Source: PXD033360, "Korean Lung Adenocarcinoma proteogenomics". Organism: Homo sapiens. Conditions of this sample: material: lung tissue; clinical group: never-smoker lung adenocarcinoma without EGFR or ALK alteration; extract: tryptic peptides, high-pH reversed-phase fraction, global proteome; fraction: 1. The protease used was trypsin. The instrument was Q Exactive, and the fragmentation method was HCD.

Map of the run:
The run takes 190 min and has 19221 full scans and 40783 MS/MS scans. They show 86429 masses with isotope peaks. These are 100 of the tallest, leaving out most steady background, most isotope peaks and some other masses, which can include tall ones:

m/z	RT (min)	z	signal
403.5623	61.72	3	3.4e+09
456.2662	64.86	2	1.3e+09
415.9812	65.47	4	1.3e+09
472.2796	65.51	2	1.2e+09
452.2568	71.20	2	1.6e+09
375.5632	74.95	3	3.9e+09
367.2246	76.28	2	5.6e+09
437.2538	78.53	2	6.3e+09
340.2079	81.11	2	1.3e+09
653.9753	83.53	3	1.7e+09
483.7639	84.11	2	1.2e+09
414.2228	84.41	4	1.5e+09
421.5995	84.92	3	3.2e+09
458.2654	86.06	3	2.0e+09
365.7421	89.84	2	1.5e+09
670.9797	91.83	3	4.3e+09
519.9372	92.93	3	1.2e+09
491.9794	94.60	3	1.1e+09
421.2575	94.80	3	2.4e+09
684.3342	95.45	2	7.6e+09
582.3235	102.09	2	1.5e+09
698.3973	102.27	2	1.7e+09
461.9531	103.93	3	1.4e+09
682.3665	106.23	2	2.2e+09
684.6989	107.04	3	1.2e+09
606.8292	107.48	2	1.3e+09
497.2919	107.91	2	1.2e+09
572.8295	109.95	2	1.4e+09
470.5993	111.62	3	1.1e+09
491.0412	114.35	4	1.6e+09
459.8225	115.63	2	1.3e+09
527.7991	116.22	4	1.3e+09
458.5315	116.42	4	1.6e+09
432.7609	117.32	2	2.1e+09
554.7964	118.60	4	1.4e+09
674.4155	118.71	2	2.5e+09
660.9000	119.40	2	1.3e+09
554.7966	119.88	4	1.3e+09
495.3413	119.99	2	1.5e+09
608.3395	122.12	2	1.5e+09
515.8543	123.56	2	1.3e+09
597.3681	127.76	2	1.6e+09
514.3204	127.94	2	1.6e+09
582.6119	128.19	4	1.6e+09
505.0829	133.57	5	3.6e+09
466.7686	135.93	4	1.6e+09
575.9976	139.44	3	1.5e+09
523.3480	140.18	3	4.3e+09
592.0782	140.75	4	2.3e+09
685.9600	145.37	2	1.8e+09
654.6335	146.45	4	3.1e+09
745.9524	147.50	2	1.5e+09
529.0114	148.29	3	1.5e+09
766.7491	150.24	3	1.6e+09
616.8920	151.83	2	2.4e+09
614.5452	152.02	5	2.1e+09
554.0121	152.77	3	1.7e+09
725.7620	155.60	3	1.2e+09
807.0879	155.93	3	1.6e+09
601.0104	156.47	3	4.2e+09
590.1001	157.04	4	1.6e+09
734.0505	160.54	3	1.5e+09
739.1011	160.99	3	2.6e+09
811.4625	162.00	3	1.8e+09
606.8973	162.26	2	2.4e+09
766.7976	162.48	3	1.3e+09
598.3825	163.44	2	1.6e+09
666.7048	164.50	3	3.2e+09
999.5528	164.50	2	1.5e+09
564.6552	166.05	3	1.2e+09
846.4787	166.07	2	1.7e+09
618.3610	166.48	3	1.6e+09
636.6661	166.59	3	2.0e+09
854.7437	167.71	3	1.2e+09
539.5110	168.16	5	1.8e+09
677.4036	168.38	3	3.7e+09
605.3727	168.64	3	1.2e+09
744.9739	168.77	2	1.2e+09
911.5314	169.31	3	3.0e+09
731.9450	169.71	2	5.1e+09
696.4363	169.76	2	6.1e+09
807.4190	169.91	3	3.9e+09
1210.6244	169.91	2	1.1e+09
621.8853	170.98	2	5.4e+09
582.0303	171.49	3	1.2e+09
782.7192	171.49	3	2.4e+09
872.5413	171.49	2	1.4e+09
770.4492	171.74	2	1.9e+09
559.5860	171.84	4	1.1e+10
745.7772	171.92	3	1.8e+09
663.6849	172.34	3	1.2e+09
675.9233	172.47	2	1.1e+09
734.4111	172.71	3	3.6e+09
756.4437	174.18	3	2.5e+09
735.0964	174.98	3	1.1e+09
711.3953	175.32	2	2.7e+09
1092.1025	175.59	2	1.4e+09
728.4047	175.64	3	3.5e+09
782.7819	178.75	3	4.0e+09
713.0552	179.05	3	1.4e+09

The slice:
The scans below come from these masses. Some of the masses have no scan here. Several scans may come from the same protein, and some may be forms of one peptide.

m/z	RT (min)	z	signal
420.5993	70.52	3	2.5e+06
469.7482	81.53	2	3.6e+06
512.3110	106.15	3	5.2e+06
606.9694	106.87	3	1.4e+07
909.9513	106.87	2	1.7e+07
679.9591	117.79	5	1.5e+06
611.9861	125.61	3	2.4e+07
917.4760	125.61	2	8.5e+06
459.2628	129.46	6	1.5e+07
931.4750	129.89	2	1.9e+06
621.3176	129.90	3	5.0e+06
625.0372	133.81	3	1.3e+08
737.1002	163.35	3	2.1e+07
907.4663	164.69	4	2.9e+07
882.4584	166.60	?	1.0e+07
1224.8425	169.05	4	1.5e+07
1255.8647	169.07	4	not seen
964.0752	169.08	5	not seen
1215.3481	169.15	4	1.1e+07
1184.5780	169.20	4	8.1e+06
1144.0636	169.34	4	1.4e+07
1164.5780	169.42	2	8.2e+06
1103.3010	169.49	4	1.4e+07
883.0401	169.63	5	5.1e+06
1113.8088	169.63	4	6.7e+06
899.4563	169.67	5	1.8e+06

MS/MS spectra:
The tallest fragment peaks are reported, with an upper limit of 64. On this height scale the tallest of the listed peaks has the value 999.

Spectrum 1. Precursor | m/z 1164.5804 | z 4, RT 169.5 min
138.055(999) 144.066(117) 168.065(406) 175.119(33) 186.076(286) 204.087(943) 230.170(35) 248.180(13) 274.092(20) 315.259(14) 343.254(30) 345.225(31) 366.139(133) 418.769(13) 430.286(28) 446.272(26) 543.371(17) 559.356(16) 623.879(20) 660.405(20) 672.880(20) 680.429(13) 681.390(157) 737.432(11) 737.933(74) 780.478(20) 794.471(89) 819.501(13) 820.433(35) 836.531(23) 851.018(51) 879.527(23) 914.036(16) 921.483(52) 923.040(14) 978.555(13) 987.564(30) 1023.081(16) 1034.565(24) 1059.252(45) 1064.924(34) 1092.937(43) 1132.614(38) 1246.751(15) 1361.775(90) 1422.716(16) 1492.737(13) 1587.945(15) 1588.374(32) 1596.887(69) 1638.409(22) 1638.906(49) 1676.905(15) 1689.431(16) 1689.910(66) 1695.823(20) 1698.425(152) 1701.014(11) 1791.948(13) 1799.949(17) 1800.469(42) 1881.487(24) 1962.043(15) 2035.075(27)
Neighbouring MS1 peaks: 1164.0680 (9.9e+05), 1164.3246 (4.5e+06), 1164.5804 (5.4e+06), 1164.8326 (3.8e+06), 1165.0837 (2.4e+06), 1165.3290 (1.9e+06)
Assignments:
175.119: y1 +R
345.225: y3 +GL
446.272: y4 +T
559.356: y5 +L
660.405: y6 +T
820.433: y7 +C(cam)
921.483: y8 +T
1034.565: y9 +L
1492.737: y14
343.254: b1 +(tmt)-L
430.286: b2 +S
543.371: b3 +L
680.429: b4 +H
836.531: b5 +R
418.769: b5²⁺
1246.751: b9
623.879: b9²⁺
1361.775: b10 +D
681.390: b10²⁺
737.933: b11²⁺ +L
1587.945: b12 +L
794.471: b12²⁺
1701.014: b13 +L
851.018: b13²⁺
879.527: b14²⁺ +G
923.040: b15²⁺ +S
987.564: b16²⁺ +E
1023.081: b17²⁺ +A
819.501: b5-NH3
672.880: b10-NH3²⁺
914.036: b15-H2O²⁺
978.555: b16-H2O²⁺
315.259: a1
138.055: HexNAc fragment
144.066: HexNAc fragment
168.065: HexNAc-2H2O
186.076: HexNAc-H2O
204.087: HexNAc
366.139: HexHexNAc
1064.924: Y0³⁺
1132.614: Y1³⁺
1596.887: Y0²⁺
1698.425: Y1²⁺
1799.949: Y2²⁺
230.170: intact tag
Proposed peptide: (tmt)-LSLHRPALEDLLLGSEAN(HexNAc4Hex4)LTC(cam)TLTGLR isolated at M+2
Confidence: high, 90%
Also possible: none

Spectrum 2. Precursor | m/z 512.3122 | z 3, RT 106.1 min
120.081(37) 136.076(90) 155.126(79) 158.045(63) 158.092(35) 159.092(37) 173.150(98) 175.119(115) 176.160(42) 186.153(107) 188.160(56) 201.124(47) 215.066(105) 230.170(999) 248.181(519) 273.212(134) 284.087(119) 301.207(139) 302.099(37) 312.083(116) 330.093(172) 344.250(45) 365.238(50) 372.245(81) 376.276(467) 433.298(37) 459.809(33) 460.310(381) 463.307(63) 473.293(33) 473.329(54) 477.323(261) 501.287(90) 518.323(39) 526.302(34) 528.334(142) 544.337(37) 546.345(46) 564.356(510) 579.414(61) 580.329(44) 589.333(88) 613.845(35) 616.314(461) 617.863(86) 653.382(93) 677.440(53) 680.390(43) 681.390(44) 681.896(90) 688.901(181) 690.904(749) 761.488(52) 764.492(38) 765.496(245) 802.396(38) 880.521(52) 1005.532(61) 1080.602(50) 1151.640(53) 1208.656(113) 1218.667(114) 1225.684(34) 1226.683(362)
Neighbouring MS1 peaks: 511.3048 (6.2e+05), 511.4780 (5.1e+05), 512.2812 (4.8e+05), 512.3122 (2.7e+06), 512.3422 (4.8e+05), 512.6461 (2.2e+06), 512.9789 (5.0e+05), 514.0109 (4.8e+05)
Assignments:
376.276: y1 +K(tmt)
460.310: y3²⁺ +WK(tmt)
617.863: y6²⁺ +AED
301.207: b1 +(tmt)-A
372.245: b2 +A
501.287: b3 +E
616.314: b4 +D
802.396: b5 +W
580.329: b6²⁺ +K(tmt)
273.212: a1
344.250: a2
473.293: a3
159.092: imm(W)
230.170: intact tag
Proposed peptide: (tmt)-AAEDWK(tmt)K(tmt)
Confidence: very high, 98%
Also possible: none

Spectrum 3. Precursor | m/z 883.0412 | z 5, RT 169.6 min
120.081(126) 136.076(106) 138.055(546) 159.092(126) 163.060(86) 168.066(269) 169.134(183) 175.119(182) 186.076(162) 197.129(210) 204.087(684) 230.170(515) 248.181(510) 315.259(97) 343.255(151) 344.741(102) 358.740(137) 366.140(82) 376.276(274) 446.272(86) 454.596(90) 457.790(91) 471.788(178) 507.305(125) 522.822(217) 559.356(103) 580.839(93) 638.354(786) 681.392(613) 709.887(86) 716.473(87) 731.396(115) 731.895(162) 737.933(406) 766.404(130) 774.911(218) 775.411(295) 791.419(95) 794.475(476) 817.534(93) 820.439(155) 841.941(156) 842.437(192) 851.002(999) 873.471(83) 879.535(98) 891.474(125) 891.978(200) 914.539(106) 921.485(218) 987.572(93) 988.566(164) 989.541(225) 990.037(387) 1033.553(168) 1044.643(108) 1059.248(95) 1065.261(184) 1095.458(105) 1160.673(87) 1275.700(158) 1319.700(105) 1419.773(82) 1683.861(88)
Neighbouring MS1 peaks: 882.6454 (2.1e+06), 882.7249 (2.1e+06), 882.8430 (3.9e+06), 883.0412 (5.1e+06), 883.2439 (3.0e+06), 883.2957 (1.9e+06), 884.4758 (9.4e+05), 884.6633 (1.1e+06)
Assignments: none made
Proposed peptide: unidentified

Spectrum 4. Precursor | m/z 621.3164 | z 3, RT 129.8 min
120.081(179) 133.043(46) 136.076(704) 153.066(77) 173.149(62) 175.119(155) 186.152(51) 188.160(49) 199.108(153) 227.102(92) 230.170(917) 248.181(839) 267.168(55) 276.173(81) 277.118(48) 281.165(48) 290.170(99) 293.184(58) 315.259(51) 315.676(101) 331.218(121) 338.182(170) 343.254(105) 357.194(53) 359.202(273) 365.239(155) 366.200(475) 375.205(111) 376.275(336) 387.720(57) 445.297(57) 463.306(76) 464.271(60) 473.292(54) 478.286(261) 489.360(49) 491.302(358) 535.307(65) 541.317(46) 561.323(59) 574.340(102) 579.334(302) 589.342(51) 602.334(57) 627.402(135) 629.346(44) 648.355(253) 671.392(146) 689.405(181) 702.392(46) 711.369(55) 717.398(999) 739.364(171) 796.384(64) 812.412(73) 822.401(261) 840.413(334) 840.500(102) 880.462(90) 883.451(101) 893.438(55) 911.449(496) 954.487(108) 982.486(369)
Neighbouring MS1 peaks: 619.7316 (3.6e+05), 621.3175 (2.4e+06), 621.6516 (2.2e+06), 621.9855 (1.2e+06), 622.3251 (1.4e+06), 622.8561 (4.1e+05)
Assignments:
376.275: y1 +K(tmt)
491.302: y2 +S(fo)
717.398: y4 +PE
359.202: y4²⁺
880.462: y5 +Y
331.218: b1 +(tmt)-T
478.286: b2 +F
579.334: b3 +T
739.364: b4 +C(cam)
840.413: b5 +T
911.449: b6 +A
982.486: b7 +A
473.292: y2-H2O
602.334: y3-H2O
561.323: b3-H2O
822.401: b5-H2O
893.438: b6-H2O
711.369: a4
812.412: a5
883.451: a6
954.487: a7
199.108: internal PE-CO
227.102: internal PE
120.081: imm(F)
133.043: imm(C(cam))
136.076: imm(Y)
230.170: intact tag
Proposed peptide: (tmt)-TFTC(cam)TAAYPES(fo)K(tmt)
Confidence: high, 90%
Also possible: none

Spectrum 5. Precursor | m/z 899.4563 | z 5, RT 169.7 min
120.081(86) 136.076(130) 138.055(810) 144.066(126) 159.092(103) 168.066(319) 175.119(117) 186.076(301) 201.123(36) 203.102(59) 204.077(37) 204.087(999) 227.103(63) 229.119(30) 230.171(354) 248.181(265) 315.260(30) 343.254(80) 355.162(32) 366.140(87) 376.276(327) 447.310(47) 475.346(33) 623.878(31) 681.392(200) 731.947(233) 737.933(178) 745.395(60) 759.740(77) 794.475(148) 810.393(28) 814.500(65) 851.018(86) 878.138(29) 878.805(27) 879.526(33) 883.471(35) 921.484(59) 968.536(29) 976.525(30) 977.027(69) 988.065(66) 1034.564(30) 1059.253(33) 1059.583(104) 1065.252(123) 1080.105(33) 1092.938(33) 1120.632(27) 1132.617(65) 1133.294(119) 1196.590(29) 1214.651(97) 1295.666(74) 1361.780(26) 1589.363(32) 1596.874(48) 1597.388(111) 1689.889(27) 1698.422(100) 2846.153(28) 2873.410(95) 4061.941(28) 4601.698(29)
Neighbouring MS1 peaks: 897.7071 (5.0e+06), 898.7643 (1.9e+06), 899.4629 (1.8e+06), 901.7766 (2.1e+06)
Assignments:
175.119: y1 +R
921.484: y8
1034.564: y9 +L
343.254: b1 +(tmt)-L
623.878: b9²⁺
1361.780: b10 +D
681.392: b10²⁺
737.933: b11²⁺ +L
794.475: b12²⁺ +L
851.018: b13²⁺ +L
879.526: b14²⁺ +G
1080.105: b18²⁺
878.805: b22³⁺
315.260: a1
138.055: HexNAc fragment
144.066: HexNAc fragment
168.066: HexNAc-2H2O
186.076: HexNAc-H2O
204.087: HexNAc
366.140: HexHexNAc
1132.617: Y1³⁺
1596.874: Y0²⁺
1698.422: Y1²⁺
201.123: internal SL
229.119: internal DL
230.171: intact tag
1597.388: Y0²⁺+i
Proposed peptide: (tmt)-LSLHRPALEDLLLGSEAN(HexNAc4Hex3)LTC(cam)TLTGLR isolated at M+2
Confidence: high, 90%
Also possible: none

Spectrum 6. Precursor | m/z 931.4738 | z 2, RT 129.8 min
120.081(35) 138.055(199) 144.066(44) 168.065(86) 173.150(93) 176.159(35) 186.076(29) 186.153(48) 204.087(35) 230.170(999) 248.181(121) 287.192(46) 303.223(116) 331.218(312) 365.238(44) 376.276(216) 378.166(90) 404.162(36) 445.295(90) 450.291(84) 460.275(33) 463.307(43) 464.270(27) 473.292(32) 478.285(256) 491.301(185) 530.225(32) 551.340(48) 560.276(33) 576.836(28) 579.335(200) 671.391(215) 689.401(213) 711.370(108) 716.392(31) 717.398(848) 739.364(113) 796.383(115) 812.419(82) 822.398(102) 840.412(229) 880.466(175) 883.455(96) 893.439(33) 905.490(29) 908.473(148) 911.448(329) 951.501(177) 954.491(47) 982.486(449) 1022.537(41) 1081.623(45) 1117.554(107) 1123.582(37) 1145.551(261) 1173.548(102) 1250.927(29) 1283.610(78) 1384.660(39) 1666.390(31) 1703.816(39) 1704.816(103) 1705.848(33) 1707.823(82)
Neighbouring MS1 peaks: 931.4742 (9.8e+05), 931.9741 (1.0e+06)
The same neutral mass as scan 4, at another charge and at about the same time. Shared peaks include scan 4's b4, b5, b6, b7, y1, y2, y4 and y5.
Assignments:
376.276: y1 +K(tmt)
491.301: y2 +S(fo)
717.398: y4 +PE
880.466: y5 +Y
951.501: y6 +A
1022.537: y7 +A
1123.582: y8 +T
1283.610: y9 +C(cam)
1384.660: y10 +T
331.218: b1 +(tmt)-T
478.285: b2 +F
579.335: b3 +T
739.364: b4 +C(cam)
840.412: b5 +T
911.448: b6 +A
982.486: b7 +A
1145.551: b8 +Y
473.292: y2-H2O
460.275: b2-H2O
822.398: b5-H2O
893.439: b6-H2O
303.223: a1
450.291: a2
551.340: a3
711.370: a4
812.419: a5
883.455: a6
954.491: a7
1117.554: a8
404.162: internal C(cam)TAA
120.081: imm(F)
230.170: intact tag
Proposed peptide: (tmt)-TFTC(cam)TAAYPES(fo)K(tmt)
Confidence: high, 90%
Also possible: none

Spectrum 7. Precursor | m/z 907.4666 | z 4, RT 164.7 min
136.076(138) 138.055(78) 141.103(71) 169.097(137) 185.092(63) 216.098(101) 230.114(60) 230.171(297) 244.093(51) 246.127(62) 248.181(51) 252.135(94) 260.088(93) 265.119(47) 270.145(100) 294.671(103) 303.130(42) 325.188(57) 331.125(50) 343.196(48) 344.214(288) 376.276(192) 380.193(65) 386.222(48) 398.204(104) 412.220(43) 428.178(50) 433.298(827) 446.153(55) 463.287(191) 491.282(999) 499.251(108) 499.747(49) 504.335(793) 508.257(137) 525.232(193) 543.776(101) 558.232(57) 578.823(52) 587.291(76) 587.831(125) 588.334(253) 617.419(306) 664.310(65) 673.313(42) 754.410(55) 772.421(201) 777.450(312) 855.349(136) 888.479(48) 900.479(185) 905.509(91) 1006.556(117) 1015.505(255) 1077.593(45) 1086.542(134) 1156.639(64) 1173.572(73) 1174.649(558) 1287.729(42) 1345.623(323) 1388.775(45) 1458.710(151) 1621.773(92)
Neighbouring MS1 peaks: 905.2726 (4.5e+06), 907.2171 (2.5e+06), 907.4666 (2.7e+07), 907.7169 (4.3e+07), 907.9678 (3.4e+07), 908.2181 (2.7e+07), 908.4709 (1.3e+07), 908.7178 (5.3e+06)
Assignments:
376.276: y1 +K(tmt)
433.298: y2 +G
504.335: y3 +A
617.419: y4 +L
777.450: y5 +C(cam)
905.509: y6 +Q
1006.556: y7 +T
1077.593: y8 +A
1174.649: y9 +P
587.831: y9²⁺
1287.729: y10 +L
1388.775: y11 +T
344.214: b1 +(tmt)-N
491.282: b2 +F
588.334: b3 +P
772.421: b5 +PS
900.479: b6 +Q
1015.505: b7 +D
1086.542: b8 +A
1173.572: b9 +S
1345.623: b11 +GD
1458.710: b12 +L
1621.773: b13 +Y
888.479: y6-NH3
1156.639: y9-H2O
578.823: y9-H2O²⁺
754.410: b5-H2O
463.287: a2
141.103: internal PA-CO
169.097: internal PA
185.092: internal PS
216.098: internal SQ
230.114: internal TQ
244.093: internal QD
252.135: internal PAT-H2O
260.088: internal SGD
265.119: internal YT
270.145: internal PAT
303.130: internal SSQ
325.188: internal QLT-H2O
331.125: internal SQD
343.196: internal QLT
398.204: internal PATQ
428.178: internal PSQD
525.232: internal PPSQD
558.232: internal PATQC(cam)
136.076: imm(Y)
230.171: intact tag
Proposed peptide: (tmt)-NFPPSQDASGDLYTTSSQLTLPATQC(cam)LAGK(tmt)
Confidence: very high, 99%
Also possible: none

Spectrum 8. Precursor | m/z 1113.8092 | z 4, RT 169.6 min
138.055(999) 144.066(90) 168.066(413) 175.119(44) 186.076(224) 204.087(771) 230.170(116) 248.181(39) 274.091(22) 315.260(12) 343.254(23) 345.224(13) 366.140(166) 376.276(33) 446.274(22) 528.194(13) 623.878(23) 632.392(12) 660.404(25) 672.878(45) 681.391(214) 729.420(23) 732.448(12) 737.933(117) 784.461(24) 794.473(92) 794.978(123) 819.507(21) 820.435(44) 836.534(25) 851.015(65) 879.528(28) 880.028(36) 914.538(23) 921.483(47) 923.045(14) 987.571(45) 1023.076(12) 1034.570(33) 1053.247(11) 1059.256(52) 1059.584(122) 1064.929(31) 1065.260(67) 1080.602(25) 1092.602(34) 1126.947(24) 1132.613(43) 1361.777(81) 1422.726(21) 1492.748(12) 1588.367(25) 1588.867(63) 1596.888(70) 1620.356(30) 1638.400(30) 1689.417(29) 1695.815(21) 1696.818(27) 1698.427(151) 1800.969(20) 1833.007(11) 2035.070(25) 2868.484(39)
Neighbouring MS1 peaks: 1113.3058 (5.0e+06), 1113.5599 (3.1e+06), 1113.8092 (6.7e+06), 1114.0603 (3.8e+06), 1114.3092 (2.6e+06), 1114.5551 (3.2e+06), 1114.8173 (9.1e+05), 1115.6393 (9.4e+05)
Assignments:
175.119: y1 +R
345.224: y3 +GL
446.274: y4 +T
660.404: y6 +TL
820.435: y7 +C(cam)
921.483: y8 +T
1034.570: y9 +L
1492.748: y14
343.254: b1 +(tmt)-L
836.534: b5
623.878: b9²⁺
1361.777: b10 +D
681.391: b10²⁺
737.933: b11²⁺ +L
794.473: b12²⁺ +L
851.015: b13²⁺ +L
879.528: b14²⁺ +G
923.045: b15²⁺ +S
987.571: b16²⁺ +E
1023.076: b17²⁺ +A
819.507: b5-NH3
672.878: b10-NH3²⁺
729.420: b11-NH3²⁺
914.538: b15-NH3²⁺
315.260: a1
138.055: HexNAc fragment
144.066: HexNAc fragment
168.066: HexNAc-2H2O
186.076: HexNAc-H2O
204.087: HexNAc
366.140: HexHexNAc
528.194: Hex2HexNAc
1064.929: Y0³⁺
1132.613: Y1³⁺
1596.888: Y0²⁺
1698.427: Y1²⁺
230.170: intact tag
794.978: b12²⁺+i
880.028: b14²⁺+i
1065.260: Y0³⁺+i
Proposed peptide: (tmt)-LSLHRPALEDLLLGSEAN(HexNAc3Hex4)LTC(cam)TLTGLR isolated at M+2
Confidence: high, 90%
Also possible: none

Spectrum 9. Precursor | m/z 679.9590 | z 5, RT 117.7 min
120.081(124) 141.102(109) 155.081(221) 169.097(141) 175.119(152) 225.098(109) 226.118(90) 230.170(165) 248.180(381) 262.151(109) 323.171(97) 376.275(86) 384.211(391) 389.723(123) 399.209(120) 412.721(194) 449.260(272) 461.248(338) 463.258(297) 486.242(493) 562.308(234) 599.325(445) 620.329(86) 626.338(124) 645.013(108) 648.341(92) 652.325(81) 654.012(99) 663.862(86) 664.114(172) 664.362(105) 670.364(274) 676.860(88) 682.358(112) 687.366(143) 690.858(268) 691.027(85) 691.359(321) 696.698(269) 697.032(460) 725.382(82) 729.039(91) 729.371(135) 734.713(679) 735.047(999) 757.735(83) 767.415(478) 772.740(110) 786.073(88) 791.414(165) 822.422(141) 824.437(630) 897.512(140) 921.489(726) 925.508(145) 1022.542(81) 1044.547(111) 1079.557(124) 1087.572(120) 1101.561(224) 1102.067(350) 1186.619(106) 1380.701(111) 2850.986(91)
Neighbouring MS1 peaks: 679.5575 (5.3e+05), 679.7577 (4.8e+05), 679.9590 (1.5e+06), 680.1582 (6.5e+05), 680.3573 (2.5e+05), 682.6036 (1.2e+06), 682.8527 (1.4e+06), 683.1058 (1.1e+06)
Assignments:
175.119: y1 +R
262.151: y2 +S
399.209: y3 +H
486.242: y4 +S
599.325: y5 +L
670.364: y6 +A
767.415: y7 +P
384.211: y7²⁺
824.437: y8 +G
412.721: y8²⁺
921.489: y9 +P
461.248: y9²⁺
1022.542: y10 +T
1079.557: y11 +G
389.723: b5²⁺
925.508: b6 +F
463.258: b6²⁺
562.308: b8²⁺ +PT
626.338: b9²⁺ +Q
1380.701: b10 +E
690.858: b10²⁺
620.329: b14³⁺
654.012: b15³⁺ +T
1044.547: b16²⁺ +Q
696.698: b16³⁺
1101.561: b17²⁺ +N
734.713: b17³⁺
1186.619: b19²⁺ +LG
791.414: b19³⁺
897.512: a6
141.102: internal PA-CO
155.081: internal PG
169.097: internal PA
225.098: internal SH
226.118: internal PQ
323.171: internal PGPA
120.081: imm(F)
230.170: intact tag
691.359: b10²⁺+i
697.032: b16³⁺+i
735.047: b17³⁺+i
1102.067: b17²⁺+i
Proposed peptide: (tmt)-RTGFSFPTQEPRPQTQNLGTPGPALSHSR isolated at M+2
Confidence: very high, 98%
Also possible: none

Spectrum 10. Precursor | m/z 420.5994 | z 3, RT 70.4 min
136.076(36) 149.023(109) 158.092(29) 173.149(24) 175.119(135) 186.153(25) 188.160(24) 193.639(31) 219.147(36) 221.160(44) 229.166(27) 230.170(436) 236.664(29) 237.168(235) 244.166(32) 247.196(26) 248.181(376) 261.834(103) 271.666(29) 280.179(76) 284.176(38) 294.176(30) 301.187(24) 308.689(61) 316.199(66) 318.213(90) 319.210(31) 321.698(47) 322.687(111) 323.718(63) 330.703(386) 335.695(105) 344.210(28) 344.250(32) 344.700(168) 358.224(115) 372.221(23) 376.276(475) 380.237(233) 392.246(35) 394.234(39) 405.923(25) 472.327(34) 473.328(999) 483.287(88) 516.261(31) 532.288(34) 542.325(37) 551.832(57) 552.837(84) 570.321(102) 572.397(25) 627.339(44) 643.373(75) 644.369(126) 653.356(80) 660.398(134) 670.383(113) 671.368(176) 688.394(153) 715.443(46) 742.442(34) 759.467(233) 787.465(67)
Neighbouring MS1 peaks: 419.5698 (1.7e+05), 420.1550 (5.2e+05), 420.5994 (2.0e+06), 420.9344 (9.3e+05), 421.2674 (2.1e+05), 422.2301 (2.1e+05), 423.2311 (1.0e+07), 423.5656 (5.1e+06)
Assignments:
376.276: y1 +K(tmt)
473.328: y2 +P
237.168: y2²⁺
572.397: y3 +V
193.639: b1²⁺ +(tmt)-R
294.176: b4²⁺ +GGS
688.394: b5 +T
344.700: b5²⁺
787.465: b6 +V
394.234: b6²⁺
483.287: b3-NH3
570.321: b4-NH3
670.383: b5-H2O
671.368: b5-NH3
335.695: b5-H2O²⁺
660.398: a5
759.467: a6
230.170: intact tag
Proposed peptide: (tmt)-RGGSTVPK(tmt)
Confidence: very high, 99%
Also possible: none

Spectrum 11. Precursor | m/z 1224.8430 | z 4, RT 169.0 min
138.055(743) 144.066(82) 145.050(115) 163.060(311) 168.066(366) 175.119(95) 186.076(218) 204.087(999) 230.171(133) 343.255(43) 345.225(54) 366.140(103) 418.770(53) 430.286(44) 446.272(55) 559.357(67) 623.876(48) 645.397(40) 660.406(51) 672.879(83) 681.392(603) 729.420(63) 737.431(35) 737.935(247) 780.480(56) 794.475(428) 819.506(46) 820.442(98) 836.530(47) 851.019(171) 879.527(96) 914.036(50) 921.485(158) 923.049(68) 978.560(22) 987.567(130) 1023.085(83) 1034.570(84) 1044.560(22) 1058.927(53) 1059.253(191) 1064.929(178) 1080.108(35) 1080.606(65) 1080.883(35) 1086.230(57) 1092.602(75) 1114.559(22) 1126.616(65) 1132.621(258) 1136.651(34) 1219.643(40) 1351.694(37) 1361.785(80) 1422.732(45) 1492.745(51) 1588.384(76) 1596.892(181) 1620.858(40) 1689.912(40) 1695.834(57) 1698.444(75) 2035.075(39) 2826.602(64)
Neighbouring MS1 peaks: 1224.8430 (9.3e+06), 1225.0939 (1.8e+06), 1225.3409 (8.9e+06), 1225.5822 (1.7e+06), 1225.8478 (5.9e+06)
Assignments:
175.119: y1 +R
345.225: y3 +GL
446.272: y4 +T
559.357: y5 +L
660.406: y6 +T
820.442: y7 +C(cam)
921.485: y8 +T
1034.570: y9 +L
1219.643: y11 +AN
1492.745: y14 +GSE
343.255: b1 +(tmt)-L
430.286: b2 +S
836.530: b5 +LHR
418.770: b5²⁺
623.876: b9²⁺
1361.785: b10 +D
681.392: b10²⁺
737.935: b11²⁺ +L
794.475: b12²⁺ +L
851.019: b13²⁺ +L
879.527: b14²⁺ +G
923.049: b15²⁺ +S
987.567: b16²⁺ +E
1023.085: b17²⁺ +A
1080.108: b18²⁺ +N
1136.651: b19²⁺ +L
819.506: b5-NH3
672.879: b10-NH3²⁺
729.420: b11-NH3²⁺
914.036: b15-H2O²⁺
978.560: b16-H2O²⁺
138.055: HexNAc fragment
144.066: HexNAc fragment
168.066: HexNAc-2H2O
186.076: HexNAc-H2O
204.087: HexNAc
366.140: HexHexNAc
1064.929: Y0³⁺
1132.621: Y1³⁺
1596.892: Y0²⁺
230.171: intact tag
1080.606: b18²⁺+i
Proposed peptide: (tmt)-LSLHRPALEDLLLGSEAN(HexNAc2Hex8)LTC(cam)TLTGLR isolated at M+1
Confidence: high, 90%
Also possible: none

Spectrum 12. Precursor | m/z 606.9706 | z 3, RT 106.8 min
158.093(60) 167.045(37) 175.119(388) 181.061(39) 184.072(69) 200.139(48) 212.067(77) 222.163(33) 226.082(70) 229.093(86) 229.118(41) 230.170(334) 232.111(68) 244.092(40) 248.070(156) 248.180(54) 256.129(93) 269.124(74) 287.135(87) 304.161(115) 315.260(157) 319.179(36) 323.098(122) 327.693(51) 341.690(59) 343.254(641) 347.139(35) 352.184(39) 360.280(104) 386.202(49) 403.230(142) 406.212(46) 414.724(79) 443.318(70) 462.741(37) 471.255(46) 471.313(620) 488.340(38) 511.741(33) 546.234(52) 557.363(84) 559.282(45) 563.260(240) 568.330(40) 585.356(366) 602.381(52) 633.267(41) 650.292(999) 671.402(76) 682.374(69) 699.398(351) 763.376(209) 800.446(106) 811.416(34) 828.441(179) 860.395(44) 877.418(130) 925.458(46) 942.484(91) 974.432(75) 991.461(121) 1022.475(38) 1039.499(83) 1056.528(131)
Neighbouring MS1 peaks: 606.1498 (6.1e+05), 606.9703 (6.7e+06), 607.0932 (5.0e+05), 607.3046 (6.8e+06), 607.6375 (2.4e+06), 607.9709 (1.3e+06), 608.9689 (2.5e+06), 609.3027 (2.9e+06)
Assignments:
175.119: y1 +R
304.161: y2 +E
403.230: y3 +V
563.260: y4 +C(cam)
650.292: y5 +S
763.376: y6 +I
877.418: y7 +N
991.461: y8 +N
343.254: b1 +(tmt)-L
471.313: b2 +Q
585.356: b3 +N
699.398: b4 +N
828.441: b5 +E
942.484: b6 +N
1056.528: b7 +N
158.093: y1-NH3
287.135: y2-NH3
386.202: y3-NH3
546.234: y4-NH3
633.267: y5-NH3
860.395: y7-NH3
974.432: y8-NH3
568.330: b3-NH3
682.374: b4-NH3
811.416: b5-NH3
925.458: b6-NH3
1039.499: b7-NH3
315.260: a1
443.318: a2
557.363: a3
671.402: a4
800.446: a5
226.082: internal NE-H2O
229.093: internal NN
229.118: internal VE
244.092: internal NE
248.070: internal SC(cam)
347.139: internal SC(cam)V
230.170: intact tag
Proposed peptide: (tmt)-LQNNENNISC(cam)VER
Confidence: very high, 99%
Also possible: none

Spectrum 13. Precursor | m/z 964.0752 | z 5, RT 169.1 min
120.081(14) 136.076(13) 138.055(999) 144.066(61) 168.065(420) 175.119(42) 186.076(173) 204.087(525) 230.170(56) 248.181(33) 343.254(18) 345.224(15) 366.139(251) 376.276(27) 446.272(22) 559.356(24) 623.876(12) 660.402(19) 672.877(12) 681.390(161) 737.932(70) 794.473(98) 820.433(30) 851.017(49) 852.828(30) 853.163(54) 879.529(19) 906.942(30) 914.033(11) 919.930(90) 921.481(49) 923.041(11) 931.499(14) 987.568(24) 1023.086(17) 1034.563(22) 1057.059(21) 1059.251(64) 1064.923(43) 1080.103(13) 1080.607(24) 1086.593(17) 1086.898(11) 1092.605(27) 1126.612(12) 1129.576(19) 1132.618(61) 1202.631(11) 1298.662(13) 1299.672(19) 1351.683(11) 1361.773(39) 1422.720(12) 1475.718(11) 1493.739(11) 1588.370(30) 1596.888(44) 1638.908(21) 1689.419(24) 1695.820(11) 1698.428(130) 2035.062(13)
Assignments:
175.119: y1 +R
345.224: y3 +GL
446.272: y4 +T
559.356: y5 +L
660.402: y6 +T
820.433: y7 +C(cam)
921.481: y8 +T
1034.563: y9 +L
343.254: b1 +(tmt)-L
623.876: b9²⁺
1361.773: b10 +D
681.390: b10²⁺
737.932: b11²⁺ +L
794.473: b12²⁺ +L
851.017: b13²⁺ +L
879.529: b14²⁺ +G
923.041: b15²⁺ +S
987.568: b16²⁺ +E
1023.086: b17²⁺ +A
1080.103: b18²⁺ +N
1475.718: y14-NH3
672.877: b10-NH3²⁺
914.033: b15-H2O²⁺
138.055: HexNAc fragment
144.066: HexNAc fragment
168.065: HexNAc-2H2O
186.076: HexNAc-H2O
204.087: HexNAc
366.139: HexHexNAc
1064.923: Y0³⁺
1132.618: Y1³⁺
1596.888: Y0²⁺
1698.428: Y1²⁺
230.170: intact tag
1080.607: b18²⁺+i
Proposed peptide: (tmt)-LSLHRPALEDLLLGSEAN(HexNAc4Hex5)LTC(cam)TLTGLR isolated at M+1
Confidence: high, 90%
Also possible: none

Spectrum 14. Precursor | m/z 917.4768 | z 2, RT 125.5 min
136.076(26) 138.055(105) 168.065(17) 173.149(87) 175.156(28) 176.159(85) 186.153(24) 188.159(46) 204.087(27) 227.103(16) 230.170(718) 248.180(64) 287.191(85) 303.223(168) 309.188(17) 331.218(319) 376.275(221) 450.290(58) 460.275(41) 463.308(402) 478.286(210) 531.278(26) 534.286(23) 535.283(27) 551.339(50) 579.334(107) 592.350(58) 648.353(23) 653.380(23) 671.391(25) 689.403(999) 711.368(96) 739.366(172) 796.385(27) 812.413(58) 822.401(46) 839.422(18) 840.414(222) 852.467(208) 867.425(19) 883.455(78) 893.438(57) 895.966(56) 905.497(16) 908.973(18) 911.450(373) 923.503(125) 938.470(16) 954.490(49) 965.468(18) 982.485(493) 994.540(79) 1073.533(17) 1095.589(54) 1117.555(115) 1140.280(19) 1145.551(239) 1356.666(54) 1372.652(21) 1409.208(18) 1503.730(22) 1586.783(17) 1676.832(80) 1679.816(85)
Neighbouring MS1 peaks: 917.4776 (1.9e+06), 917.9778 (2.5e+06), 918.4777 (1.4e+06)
Compared with scan 4, the neutral mass is about 27.99 Da lighter. The peaks in common include scan 4's b1, b2, b3, b4, b5, b6, b7 and y1. Moved by the same mass: scan 4's y2 to 463.308, y4 to 689.403, y5 to 852.467.
Assignments:
376.275: y1 +K(tmt)
463.308: y2 +S
592.350: y3 +E
689.403: y4 +P
852.467: y5 +Y
923.503: y6 +A
994.540: y7 +A
1095.589: y8 +T
1356.666: y10 +TC(cam)
1503.730: y11 +F
331.218: b1 +(tmt)-T
478.286: b2 +F
579.334: b3 +T
739.366: b4 +C(cam)
840.414: b5 +T
911.450: b6 +A
982.485: b7 +A
1145.551: b8 +Y
671.391: y4-H2O
905.497: y6-H2O
460.275: b2-H2O
822.401: b5-H2O
893.438: b6-H2O
303.223: a1
450.290: a2
551.339: a3
711.368: a4
812.413: a5
883.455: a6
954.490: a7
1117.555: a8
227.103: internal PE
136.076: imm(Y)
230.170: intact tag
Proposed peptide: (tmt)-TFTC(cam)TAAYPESK(tmt)
Confidence: very high, 99%
Also possible: none

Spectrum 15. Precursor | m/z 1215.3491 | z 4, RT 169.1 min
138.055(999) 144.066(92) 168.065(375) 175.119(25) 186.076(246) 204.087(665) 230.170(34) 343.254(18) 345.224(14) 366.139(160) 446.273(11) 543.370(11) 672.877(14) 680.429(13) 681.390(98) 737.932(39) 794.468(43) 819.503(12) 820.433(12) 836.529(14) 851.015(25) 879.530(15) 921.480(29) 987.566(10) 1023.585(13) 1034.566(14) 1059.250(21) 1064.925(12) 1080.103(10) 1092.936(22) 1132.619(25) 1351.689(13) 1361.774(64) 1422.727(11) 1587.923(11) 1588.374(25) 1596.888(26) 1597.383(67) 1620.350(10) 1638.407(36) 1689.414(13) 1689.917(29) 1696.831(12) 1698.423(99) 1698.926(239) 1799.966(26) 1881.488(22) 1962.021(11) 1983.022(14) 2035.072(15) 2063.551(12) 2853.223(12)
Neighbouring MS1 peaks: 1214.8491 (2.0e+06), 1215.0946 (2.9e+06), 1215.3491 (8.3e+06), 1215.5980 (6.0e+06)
Assignments:
175.119: y1 +R
345.224: y3 +GL
446.273: y4 +T
820.433: y7 +C(cam)TL
921.480: y8 +T
1034.566: y9 +L
343.254: b1 +(tmt)-L
543.370: b3 +SL
680.429: b4 +H
836.529: b5 +R
1361.774: b10
681.390: b10²⁺
737.932: b11²⁺ +L
794.468: b12²⁺ +L
851.015: b13²⁺ +L
879.530: b14²⁺ +G
987.566: b16²⁺ +SE
1080.103: b18²⁺ +AN
819.503: b5-NH3
672.877: b10-NH3²⁺
138.055: HexNAc fragment
144.066: HexNAc fragment
168.065: HexNAc-2H2O
186.076: HexNAc-H2O
204.087: HexNAc
366.139: HexHexNAc
1064.925: Y0³⁺
1132.619: Y1³⁺
1596.888: Y0²⁺
1698.423: Y1²⁺
1799.966: Y2²⁺
1962.021: Y4²⁺
230.170: intact tag
1597.383: Y0²⁺+i
1698.926: Y1²⁺+i
Proposed peptide: (tmt)-LSLHRPALEDLLLGSEAN(HexNAc5Hex4)LTC(cam)TLTGLR isolated at M+2
Confidence: high, 90%
Also possible: none

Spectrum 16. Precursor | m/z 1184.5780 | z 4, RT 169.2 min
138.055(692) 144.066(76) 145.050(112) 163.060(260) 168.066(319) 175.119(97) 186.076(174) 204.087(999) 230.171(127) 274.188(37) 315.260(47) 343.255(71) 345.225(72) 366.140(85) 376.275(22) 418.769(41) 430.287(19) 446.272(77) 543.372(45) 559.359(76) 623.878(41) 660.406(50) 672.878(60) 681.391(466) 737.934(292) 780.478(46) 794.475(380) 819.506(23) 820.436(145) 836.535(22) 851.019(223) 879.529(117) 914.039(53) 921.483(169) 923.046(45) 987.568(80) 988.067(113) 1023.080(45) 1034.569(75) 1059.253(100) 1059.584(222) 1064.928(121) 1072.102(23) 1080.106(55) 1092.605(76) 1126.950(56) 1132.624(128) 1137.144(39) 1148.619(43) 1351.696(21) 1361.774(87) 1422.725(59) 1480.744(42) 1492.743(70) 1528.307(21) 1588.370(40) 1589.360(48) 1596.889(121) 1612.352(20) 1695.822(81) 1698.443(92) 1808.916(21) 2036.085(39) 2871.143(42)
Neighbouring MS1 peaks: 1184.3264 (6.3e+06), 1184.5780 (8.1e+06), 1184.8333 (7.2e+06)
Assignments:
175.119: y1 +R
345.225: y3 +GL
446.272: y4 +T
559.359: y5 +L
660.406: y6 +T
820.436: y7 +C(cam)
921.483: y8 +T
1034.569: y9 +L
1148.619: y10 +N
1492.743: y14
343.255: b1 +(tmt)-L
430.287: b2 +S
543.372: b3 +L
836.535: b5 +HR
418.769: b5²⁺
623.878: b9²⁺
1361.774: b10 +D
681.391: b10²⁺
737.934: b11²⁺ +L
794.475: b12²⁺ +L
851.019: b13²⁺ +L
879.529: b14²⁺ +G
923.046: b15²⁺ +S
987.568: b16²⁺ +E
1023.080: b17²⁺ +A
1080.106: b18²⁺ +N
819.506: b5-NH3
672.878: b10-NH3²⁺
914.039: b15-H2O²⁺
315.260: a1
138.055: HexNAc fragment
144.066: HexNAc fragment
168.066: HexNAc-2H2O
186.076: HexNAc-H2O
204.087: HexNAc
366.140: HexHexNAc
1064.928: Y0³⁺
1132.624: Y1³⁺
1596.889: Y0²⁺
230.171: intact tag
988.067: b16²⁺+i
Proposed peptide: (tmt)-LSLHRPALEDLLLGSEAN(HexNAc2Hex7)LTC(cam)TLTGLR isolated at M+2
Confidence: high, 90%
Also possible: none

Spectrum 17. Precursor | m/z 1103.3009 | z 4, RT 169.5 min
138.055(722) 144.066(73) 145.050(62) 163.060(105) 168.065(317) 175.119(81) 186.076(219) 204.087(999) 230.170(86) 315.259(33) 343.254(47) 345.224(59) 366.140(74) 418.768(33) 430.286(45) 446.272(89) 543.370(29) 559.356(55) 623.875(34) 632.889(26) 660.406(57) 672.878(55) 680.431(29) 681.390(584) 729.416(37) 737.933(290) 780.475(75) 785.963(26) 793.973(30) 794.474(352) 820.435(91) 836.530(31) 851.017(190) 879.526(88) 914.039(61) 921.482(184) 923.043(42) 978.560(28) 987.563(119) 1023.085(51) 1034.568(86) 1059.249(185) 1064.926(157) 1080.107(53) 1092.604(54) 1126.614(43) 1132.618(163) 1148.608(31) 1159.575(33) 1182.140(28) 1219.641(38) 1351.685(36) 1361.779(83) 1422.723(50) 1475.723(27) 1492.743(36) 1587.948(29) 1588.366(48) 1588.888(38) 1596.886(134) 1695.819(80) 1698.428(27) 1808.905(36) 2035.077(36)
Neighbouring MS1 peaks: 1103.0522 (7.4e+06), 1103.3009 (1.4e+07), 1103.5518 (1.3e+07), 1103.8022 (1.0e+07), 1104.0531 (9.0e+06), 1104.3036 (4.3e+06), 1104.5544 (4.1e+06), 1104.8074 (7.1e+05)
Assignments:
175.119: y1 +R
345.224: y3 +GL
446.272: y4 +T
559.356: y5 +L
660.406: y6 +T
820.435: y7 +C(cam)
921.482: y8 +T
1034.568: y9 +L
1148.608: y10 +N
1219.641: y11 +A
1492.743: y14 +GSE
343.254: b1 +(tmt)-L
430.286: b2 +S
543.370: b3 +L
680.431: b4 +H
836.530: b5 +R
418.768: b5²⁺
623.875: b9²⁺
1361.779: b10 +D
681.390: b10²⁺
737.933: b11²⁺ +L
1587.948: b12 +L
794.474: b12²⁺
851.017: b13²⁺ +L
879.526: b14²⁺ +G
923.043: b15²⁺ +S
987.563: b16²⁺ +E
1023.085: b17²⁺ +A
1080.107: b18²⁺ +N
1475.723: y14-NH3
672.878: b10-NH3²⁺
729.416: b11-NH3²⁺
785.963: b12-NH3²⁺
914.039: b15-H2O²⁺
978.560: b16-H2O²⁺
315.259: a1
138.055: HexNAc fragment
144.066: HexNAc fragment
168.065: HexNAc-2H2O
186.076: HexNAc-H2O
204.087: HexNAc
366.140: HexHexNAc
1064.926: Y0³⁺
1132.618: Y1³⁺
1596.886: Y0²⁺
1698.428: Y1²⁺
230.170: intact tag
Proposed peptide: (tmt)-LSLHRPALEDLLLGSEAN(HexNAc2Hex5)LTC(cam)TLTGLR isolated at M+1
Confidence: high, 90%
Also possible: none

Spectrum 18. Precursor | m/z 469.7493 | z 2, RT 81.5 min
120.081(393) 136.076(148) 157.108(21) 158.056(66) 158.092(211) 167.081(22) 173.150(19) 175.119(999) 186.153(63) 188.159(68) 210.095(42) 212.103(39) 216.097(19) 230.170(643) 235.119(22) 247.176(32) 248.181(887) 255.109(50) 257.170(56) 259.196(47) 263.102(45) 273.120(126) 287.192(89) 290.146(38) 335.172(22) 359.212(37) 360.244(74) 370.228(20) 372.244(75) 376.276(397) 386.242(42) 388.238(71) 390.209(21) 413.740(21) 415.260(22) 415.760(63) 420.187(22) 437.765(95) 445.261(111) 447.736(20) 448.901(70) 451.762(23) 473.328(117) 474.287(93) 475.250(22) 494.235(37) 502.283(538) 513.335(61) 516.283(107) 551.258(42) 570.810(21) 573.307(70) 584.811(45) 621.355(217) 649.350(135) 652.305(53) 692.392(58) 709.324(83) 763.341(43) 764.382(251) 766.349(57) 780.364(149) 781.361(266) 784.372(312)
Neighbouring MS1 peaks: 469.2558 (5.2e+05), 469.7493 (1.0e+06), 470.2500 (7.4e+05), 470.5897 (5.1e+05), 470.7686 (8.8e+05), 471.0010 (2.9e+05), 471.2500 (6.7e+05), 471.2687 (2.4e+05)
Assignments:
175.119: y1 +R
290.146: y2 +D
494.235: y4 +GF
551.258: y5 +G
652.305: y6 +T
287.192: b1 +(tmt)-G
388.238: b2 +T
445.261: b3 +G
502.283: b4 +G
649.350: b5 +F
764.382: b6 +D
157.108: y1-H2O
158.092: y1-NH3
273.120: y2-NH3
420.187: y3-NH3
370.228: b2-H2O
259.196: a1
360.244: a2
474.287: a4
621.355: a5
216.097: internal TGG
263.102: internal FD
120.081: imm(F)
230.170: intact tag
Proposed peptide: (tmt)-GTGGFDR
Confidence: very high, 99%
Also possible: none

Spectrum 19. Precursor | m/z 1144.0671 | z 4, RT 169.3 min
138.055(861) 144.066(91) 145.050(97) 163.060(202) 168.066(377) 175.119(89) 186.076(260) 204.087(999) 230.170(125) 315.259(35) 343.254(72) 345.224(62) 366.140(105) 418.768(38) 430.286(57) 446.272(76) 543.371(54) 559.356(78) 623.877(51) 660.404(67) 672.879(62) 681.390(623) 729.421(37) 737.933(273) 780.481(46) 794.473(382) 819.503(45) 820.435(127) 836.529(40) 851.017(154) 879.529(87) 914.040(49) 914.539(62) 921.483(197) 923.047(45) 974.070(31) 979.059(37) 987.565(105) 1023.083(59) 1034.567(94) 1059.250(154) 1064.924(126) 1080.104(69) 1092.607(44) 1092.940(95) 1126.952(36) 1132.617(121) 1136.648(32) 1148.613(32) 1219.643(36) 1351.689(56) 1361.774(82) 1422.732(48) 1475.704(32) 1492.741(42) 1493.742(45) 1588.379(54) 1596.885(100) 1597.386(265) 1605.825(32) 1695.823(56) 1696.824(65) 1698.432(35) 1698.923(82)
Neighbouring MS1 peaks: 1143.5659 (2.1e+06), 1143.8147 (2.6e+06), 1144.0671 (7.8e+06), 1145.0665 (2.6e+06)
Assignments:
175.119: y1 +R
345.224: y3 +GL
446.272: y4 +T
559.356: y5 +L
660.404: y6 +T
820.435: y7 +C(cam)
921.483: y8 +T
1034.567: y9 +L
1148.613: y10 +N
1219.643: y11 +A
1492.741: y14 +GSE
1605.825: y15 +L
343.254: b1 +(tmt)-L
430.286: b2 +S
543.371: b3 +L
836.529: b5 +HR
418.768: b5²⁺
623.877: b9²⁺
1361.774: b10 +D
681.390: b10²⁺
737.933: b11²⁺ +L
794.473: b12²⁺ +L
851.017: b13²⁺ +L
879.529: b14²⁺ +G
923.047: b15²⁺ +S
987.565: b16²⁺ +E
1023.083: b17²⁺ +A
1080.104: b18²⁺ +N
1136.648: b19²⁺ +L
1475.704: y14-NH3
819.503: b5-NH3
672.879: b10-NH3²⁺
729.421: b11-NH3²⁺
914.040: b15-H2O²⁺
979.059: b16-NH3²⁺
315.259: a1
138.055: HexNAc fragment
144.066: HexNAc fragment
168.066: HexNAc-2H2O
186.076: HexNAc-H2O
204.087: HexNAc
366.140: HexHexNAc
1064.924: Y0³⁺
1132.617: Y1³⁺
1596.885: Y0²⁺
1698.432: Y1²⁺
230.170: intact tag
914.539: b15-H2O²⁺+i
1493.742: y14+i
1597.386: Y0²⁺+i
1698.923: Y1²⁺+i
Proposed peptide: (tmt)-LSLHRPALEDLLLGSEAN(HexNAc2Hex6)LTC(cam)TLTGLR isolated at M+2
Confidence: high, 90%
Also possible: none

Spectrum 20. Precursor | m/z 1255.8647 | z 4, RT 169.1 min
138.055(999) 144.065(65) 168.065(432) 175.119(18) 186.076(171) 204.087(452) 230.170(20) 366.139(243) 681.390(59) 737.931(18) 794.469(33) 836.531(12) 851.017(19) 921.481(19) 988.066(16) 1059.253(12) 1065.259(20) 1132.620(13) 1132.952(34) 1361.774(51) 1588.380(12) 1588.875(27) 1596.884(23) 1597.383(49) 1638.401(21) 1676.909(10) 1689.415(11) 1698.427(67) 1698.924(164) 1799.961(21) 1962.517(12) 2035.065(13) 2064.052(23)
Assignments:
175.119: y1 +R
921.481: y8
836.531: b5
1361.774: b10
681.390: b10²⁺
737.931: b11²⁺ +L
794.469: b12²⁺ +L
851.017: b13²⁺ +L
138.055: HexNAc fragment
144.065: HexNAc fragment
168.065: HexNAc-2H2O
186.076: HexNAc-H2O
204.087: HexNAc
366.139: HexHexNAc
1132.620: Y1³⁺
1596.884: Y0²⁺
1698.427: Y1²⁺
1799.961: Y2²⁺
230.170: intact tag
1132.952: Y1³⁺+i
1597.383: Y0²⁺+i
1698.924: Y1²⁺+i
Proposed peptide: (tmt)-LSLHRPALEDLLLGSEAN(HexNAc5Hex5)LTC(cam)TLTGLR isolated at M+2
Confidence: high, 90%
Also possible: none

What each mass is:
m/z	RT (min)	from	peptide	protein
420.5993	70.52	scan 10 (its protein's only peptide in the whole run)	(tmt)-RGGSTVPK(tmt)	SLC39A7 (rests on one peptide)
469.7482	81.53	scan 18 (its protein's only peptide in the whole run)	(tmt)-GTGGFDR	SPEN (rests on one peptide)
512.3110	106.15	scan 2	(tmt)-AAEDWK(tmt)K(tmt)	IGHA1 (or a close relative)
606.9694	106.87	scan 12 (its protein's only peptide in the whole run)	(tmt)-LQNNENNISC(cam)VER	CFHR1 (or a close relative) (rests on one peptide)
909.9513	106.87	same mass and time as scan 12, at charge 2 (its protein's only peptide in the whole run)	(tmt)-LQNNENNISC(cam)VER	CFHR1 (or a close relative) (rests on one peptide)
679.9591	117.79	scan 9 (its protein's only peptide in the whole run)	(tmt)-RTGFSFPTQEPRPQTQNLGTPGPALSHSR isolated at M+2	SORBS3 (rests on one peptide)
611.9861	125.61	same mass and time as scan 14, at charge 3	(tmt)-TFTC(cam)TAAYPESK(tmt)	IGHA1
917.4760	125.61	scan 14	(tmt)-TFTC(cam)TAAYPESK(tmt)	IGHA1
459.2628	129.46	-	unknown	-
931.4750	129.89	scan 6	(tmt)-TFTC(cam)TAAYPES(fo)K(tmt)	IGHA1
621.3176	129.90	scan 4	(tmt)-TFTC(cam)TAAYPES(fo)K(tmt)	IGHA1
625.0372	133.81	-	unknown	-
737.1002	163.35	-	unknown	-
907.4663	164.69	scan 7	(tmt)-NFPPSQDASGDLYTTSSQLTLPATQC(cam)LAGK(tmt)	IGHA1
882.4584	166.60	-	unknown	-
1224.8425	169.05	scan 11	(tmt)-LSLHRPALEDLLLGSEAN(HexNAc2Hex8)LTC(cam)TLTGLR isolated at M+1	IGHA1 (or a close relative)
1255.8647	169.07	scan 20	(tmt)-LSLHRPALEDLLLGSEAN(HexNAc5Hex5)LTC(cam)TLTGLR isolated at M+2	IGHA1 (or a close relative)
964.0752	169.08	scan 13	(tmt)-LSLHRPALEDLLLGSEAN(HexNAc4Hex5)LTC(cam)TLTGLR isolated at M+1	IGHA1 (or a close relative)
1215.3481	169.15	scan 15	(tmt)-LSLHRPALEDLLLGSEAN(HexNAc5Hex4)LTC(cam)TLTGLR isolated at M+2	IGHA1 (or a close relative)
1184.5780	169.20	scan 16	(tmt)-LSLHRPALEDLLLGSEAN(HexNAc2Hex7)LTC(cam)TLTGLR isolated at M+2	IGHA1 (or a close relative)
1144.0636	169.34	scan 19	(tmt)-LSLHRPALEDLLLGSEAN(HexNAc2Hex6)LTC(cam)TLTGLR isolated at M+2	IGHA1 (or a close relative)
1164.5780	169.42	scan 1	(tmt)-LSLHRPALEDLLLGSEAN(HexNAc4Hex4)LTC(cam)TLTGLR isolated at M+2	IGHA1 (or a close relative)
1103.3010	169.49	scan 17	(tmt)-LSLHRPALEDLLLGSEAN(HexNAc2Hex5)LTC(cam)TLTGLR isolated at M+1	IGHA1 (or a close relative)
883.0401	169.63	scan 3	unknown	-
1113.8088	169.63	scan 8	(tmt)-LSLHRPALEDLLLGSEAN(HexNAc3Hex4)LTC(cam)TLTGLR isolated at M+2	IGHA1 (or a close relative)
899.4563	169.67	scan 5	(tmt)-LSLHRPALEDLLLGSEAN(HexNAc4Hex3)LTC(cam)TLTGLR isolated at M+2	IGHA1 (or a close relative)

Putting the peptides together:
- Scans 1, 2, 4, 5, 6, 7, 8, 11, 13, 14, 15, 16, 17, 19 and 20: 4 peptides of Immunoglobulin heavy constant alpha 1 (IGHA1, P01876). These scans cover residues 52-81, 127-153, 201-212 and 301-307 of its 398 residues. 2 of the peptides could also come from a close relative.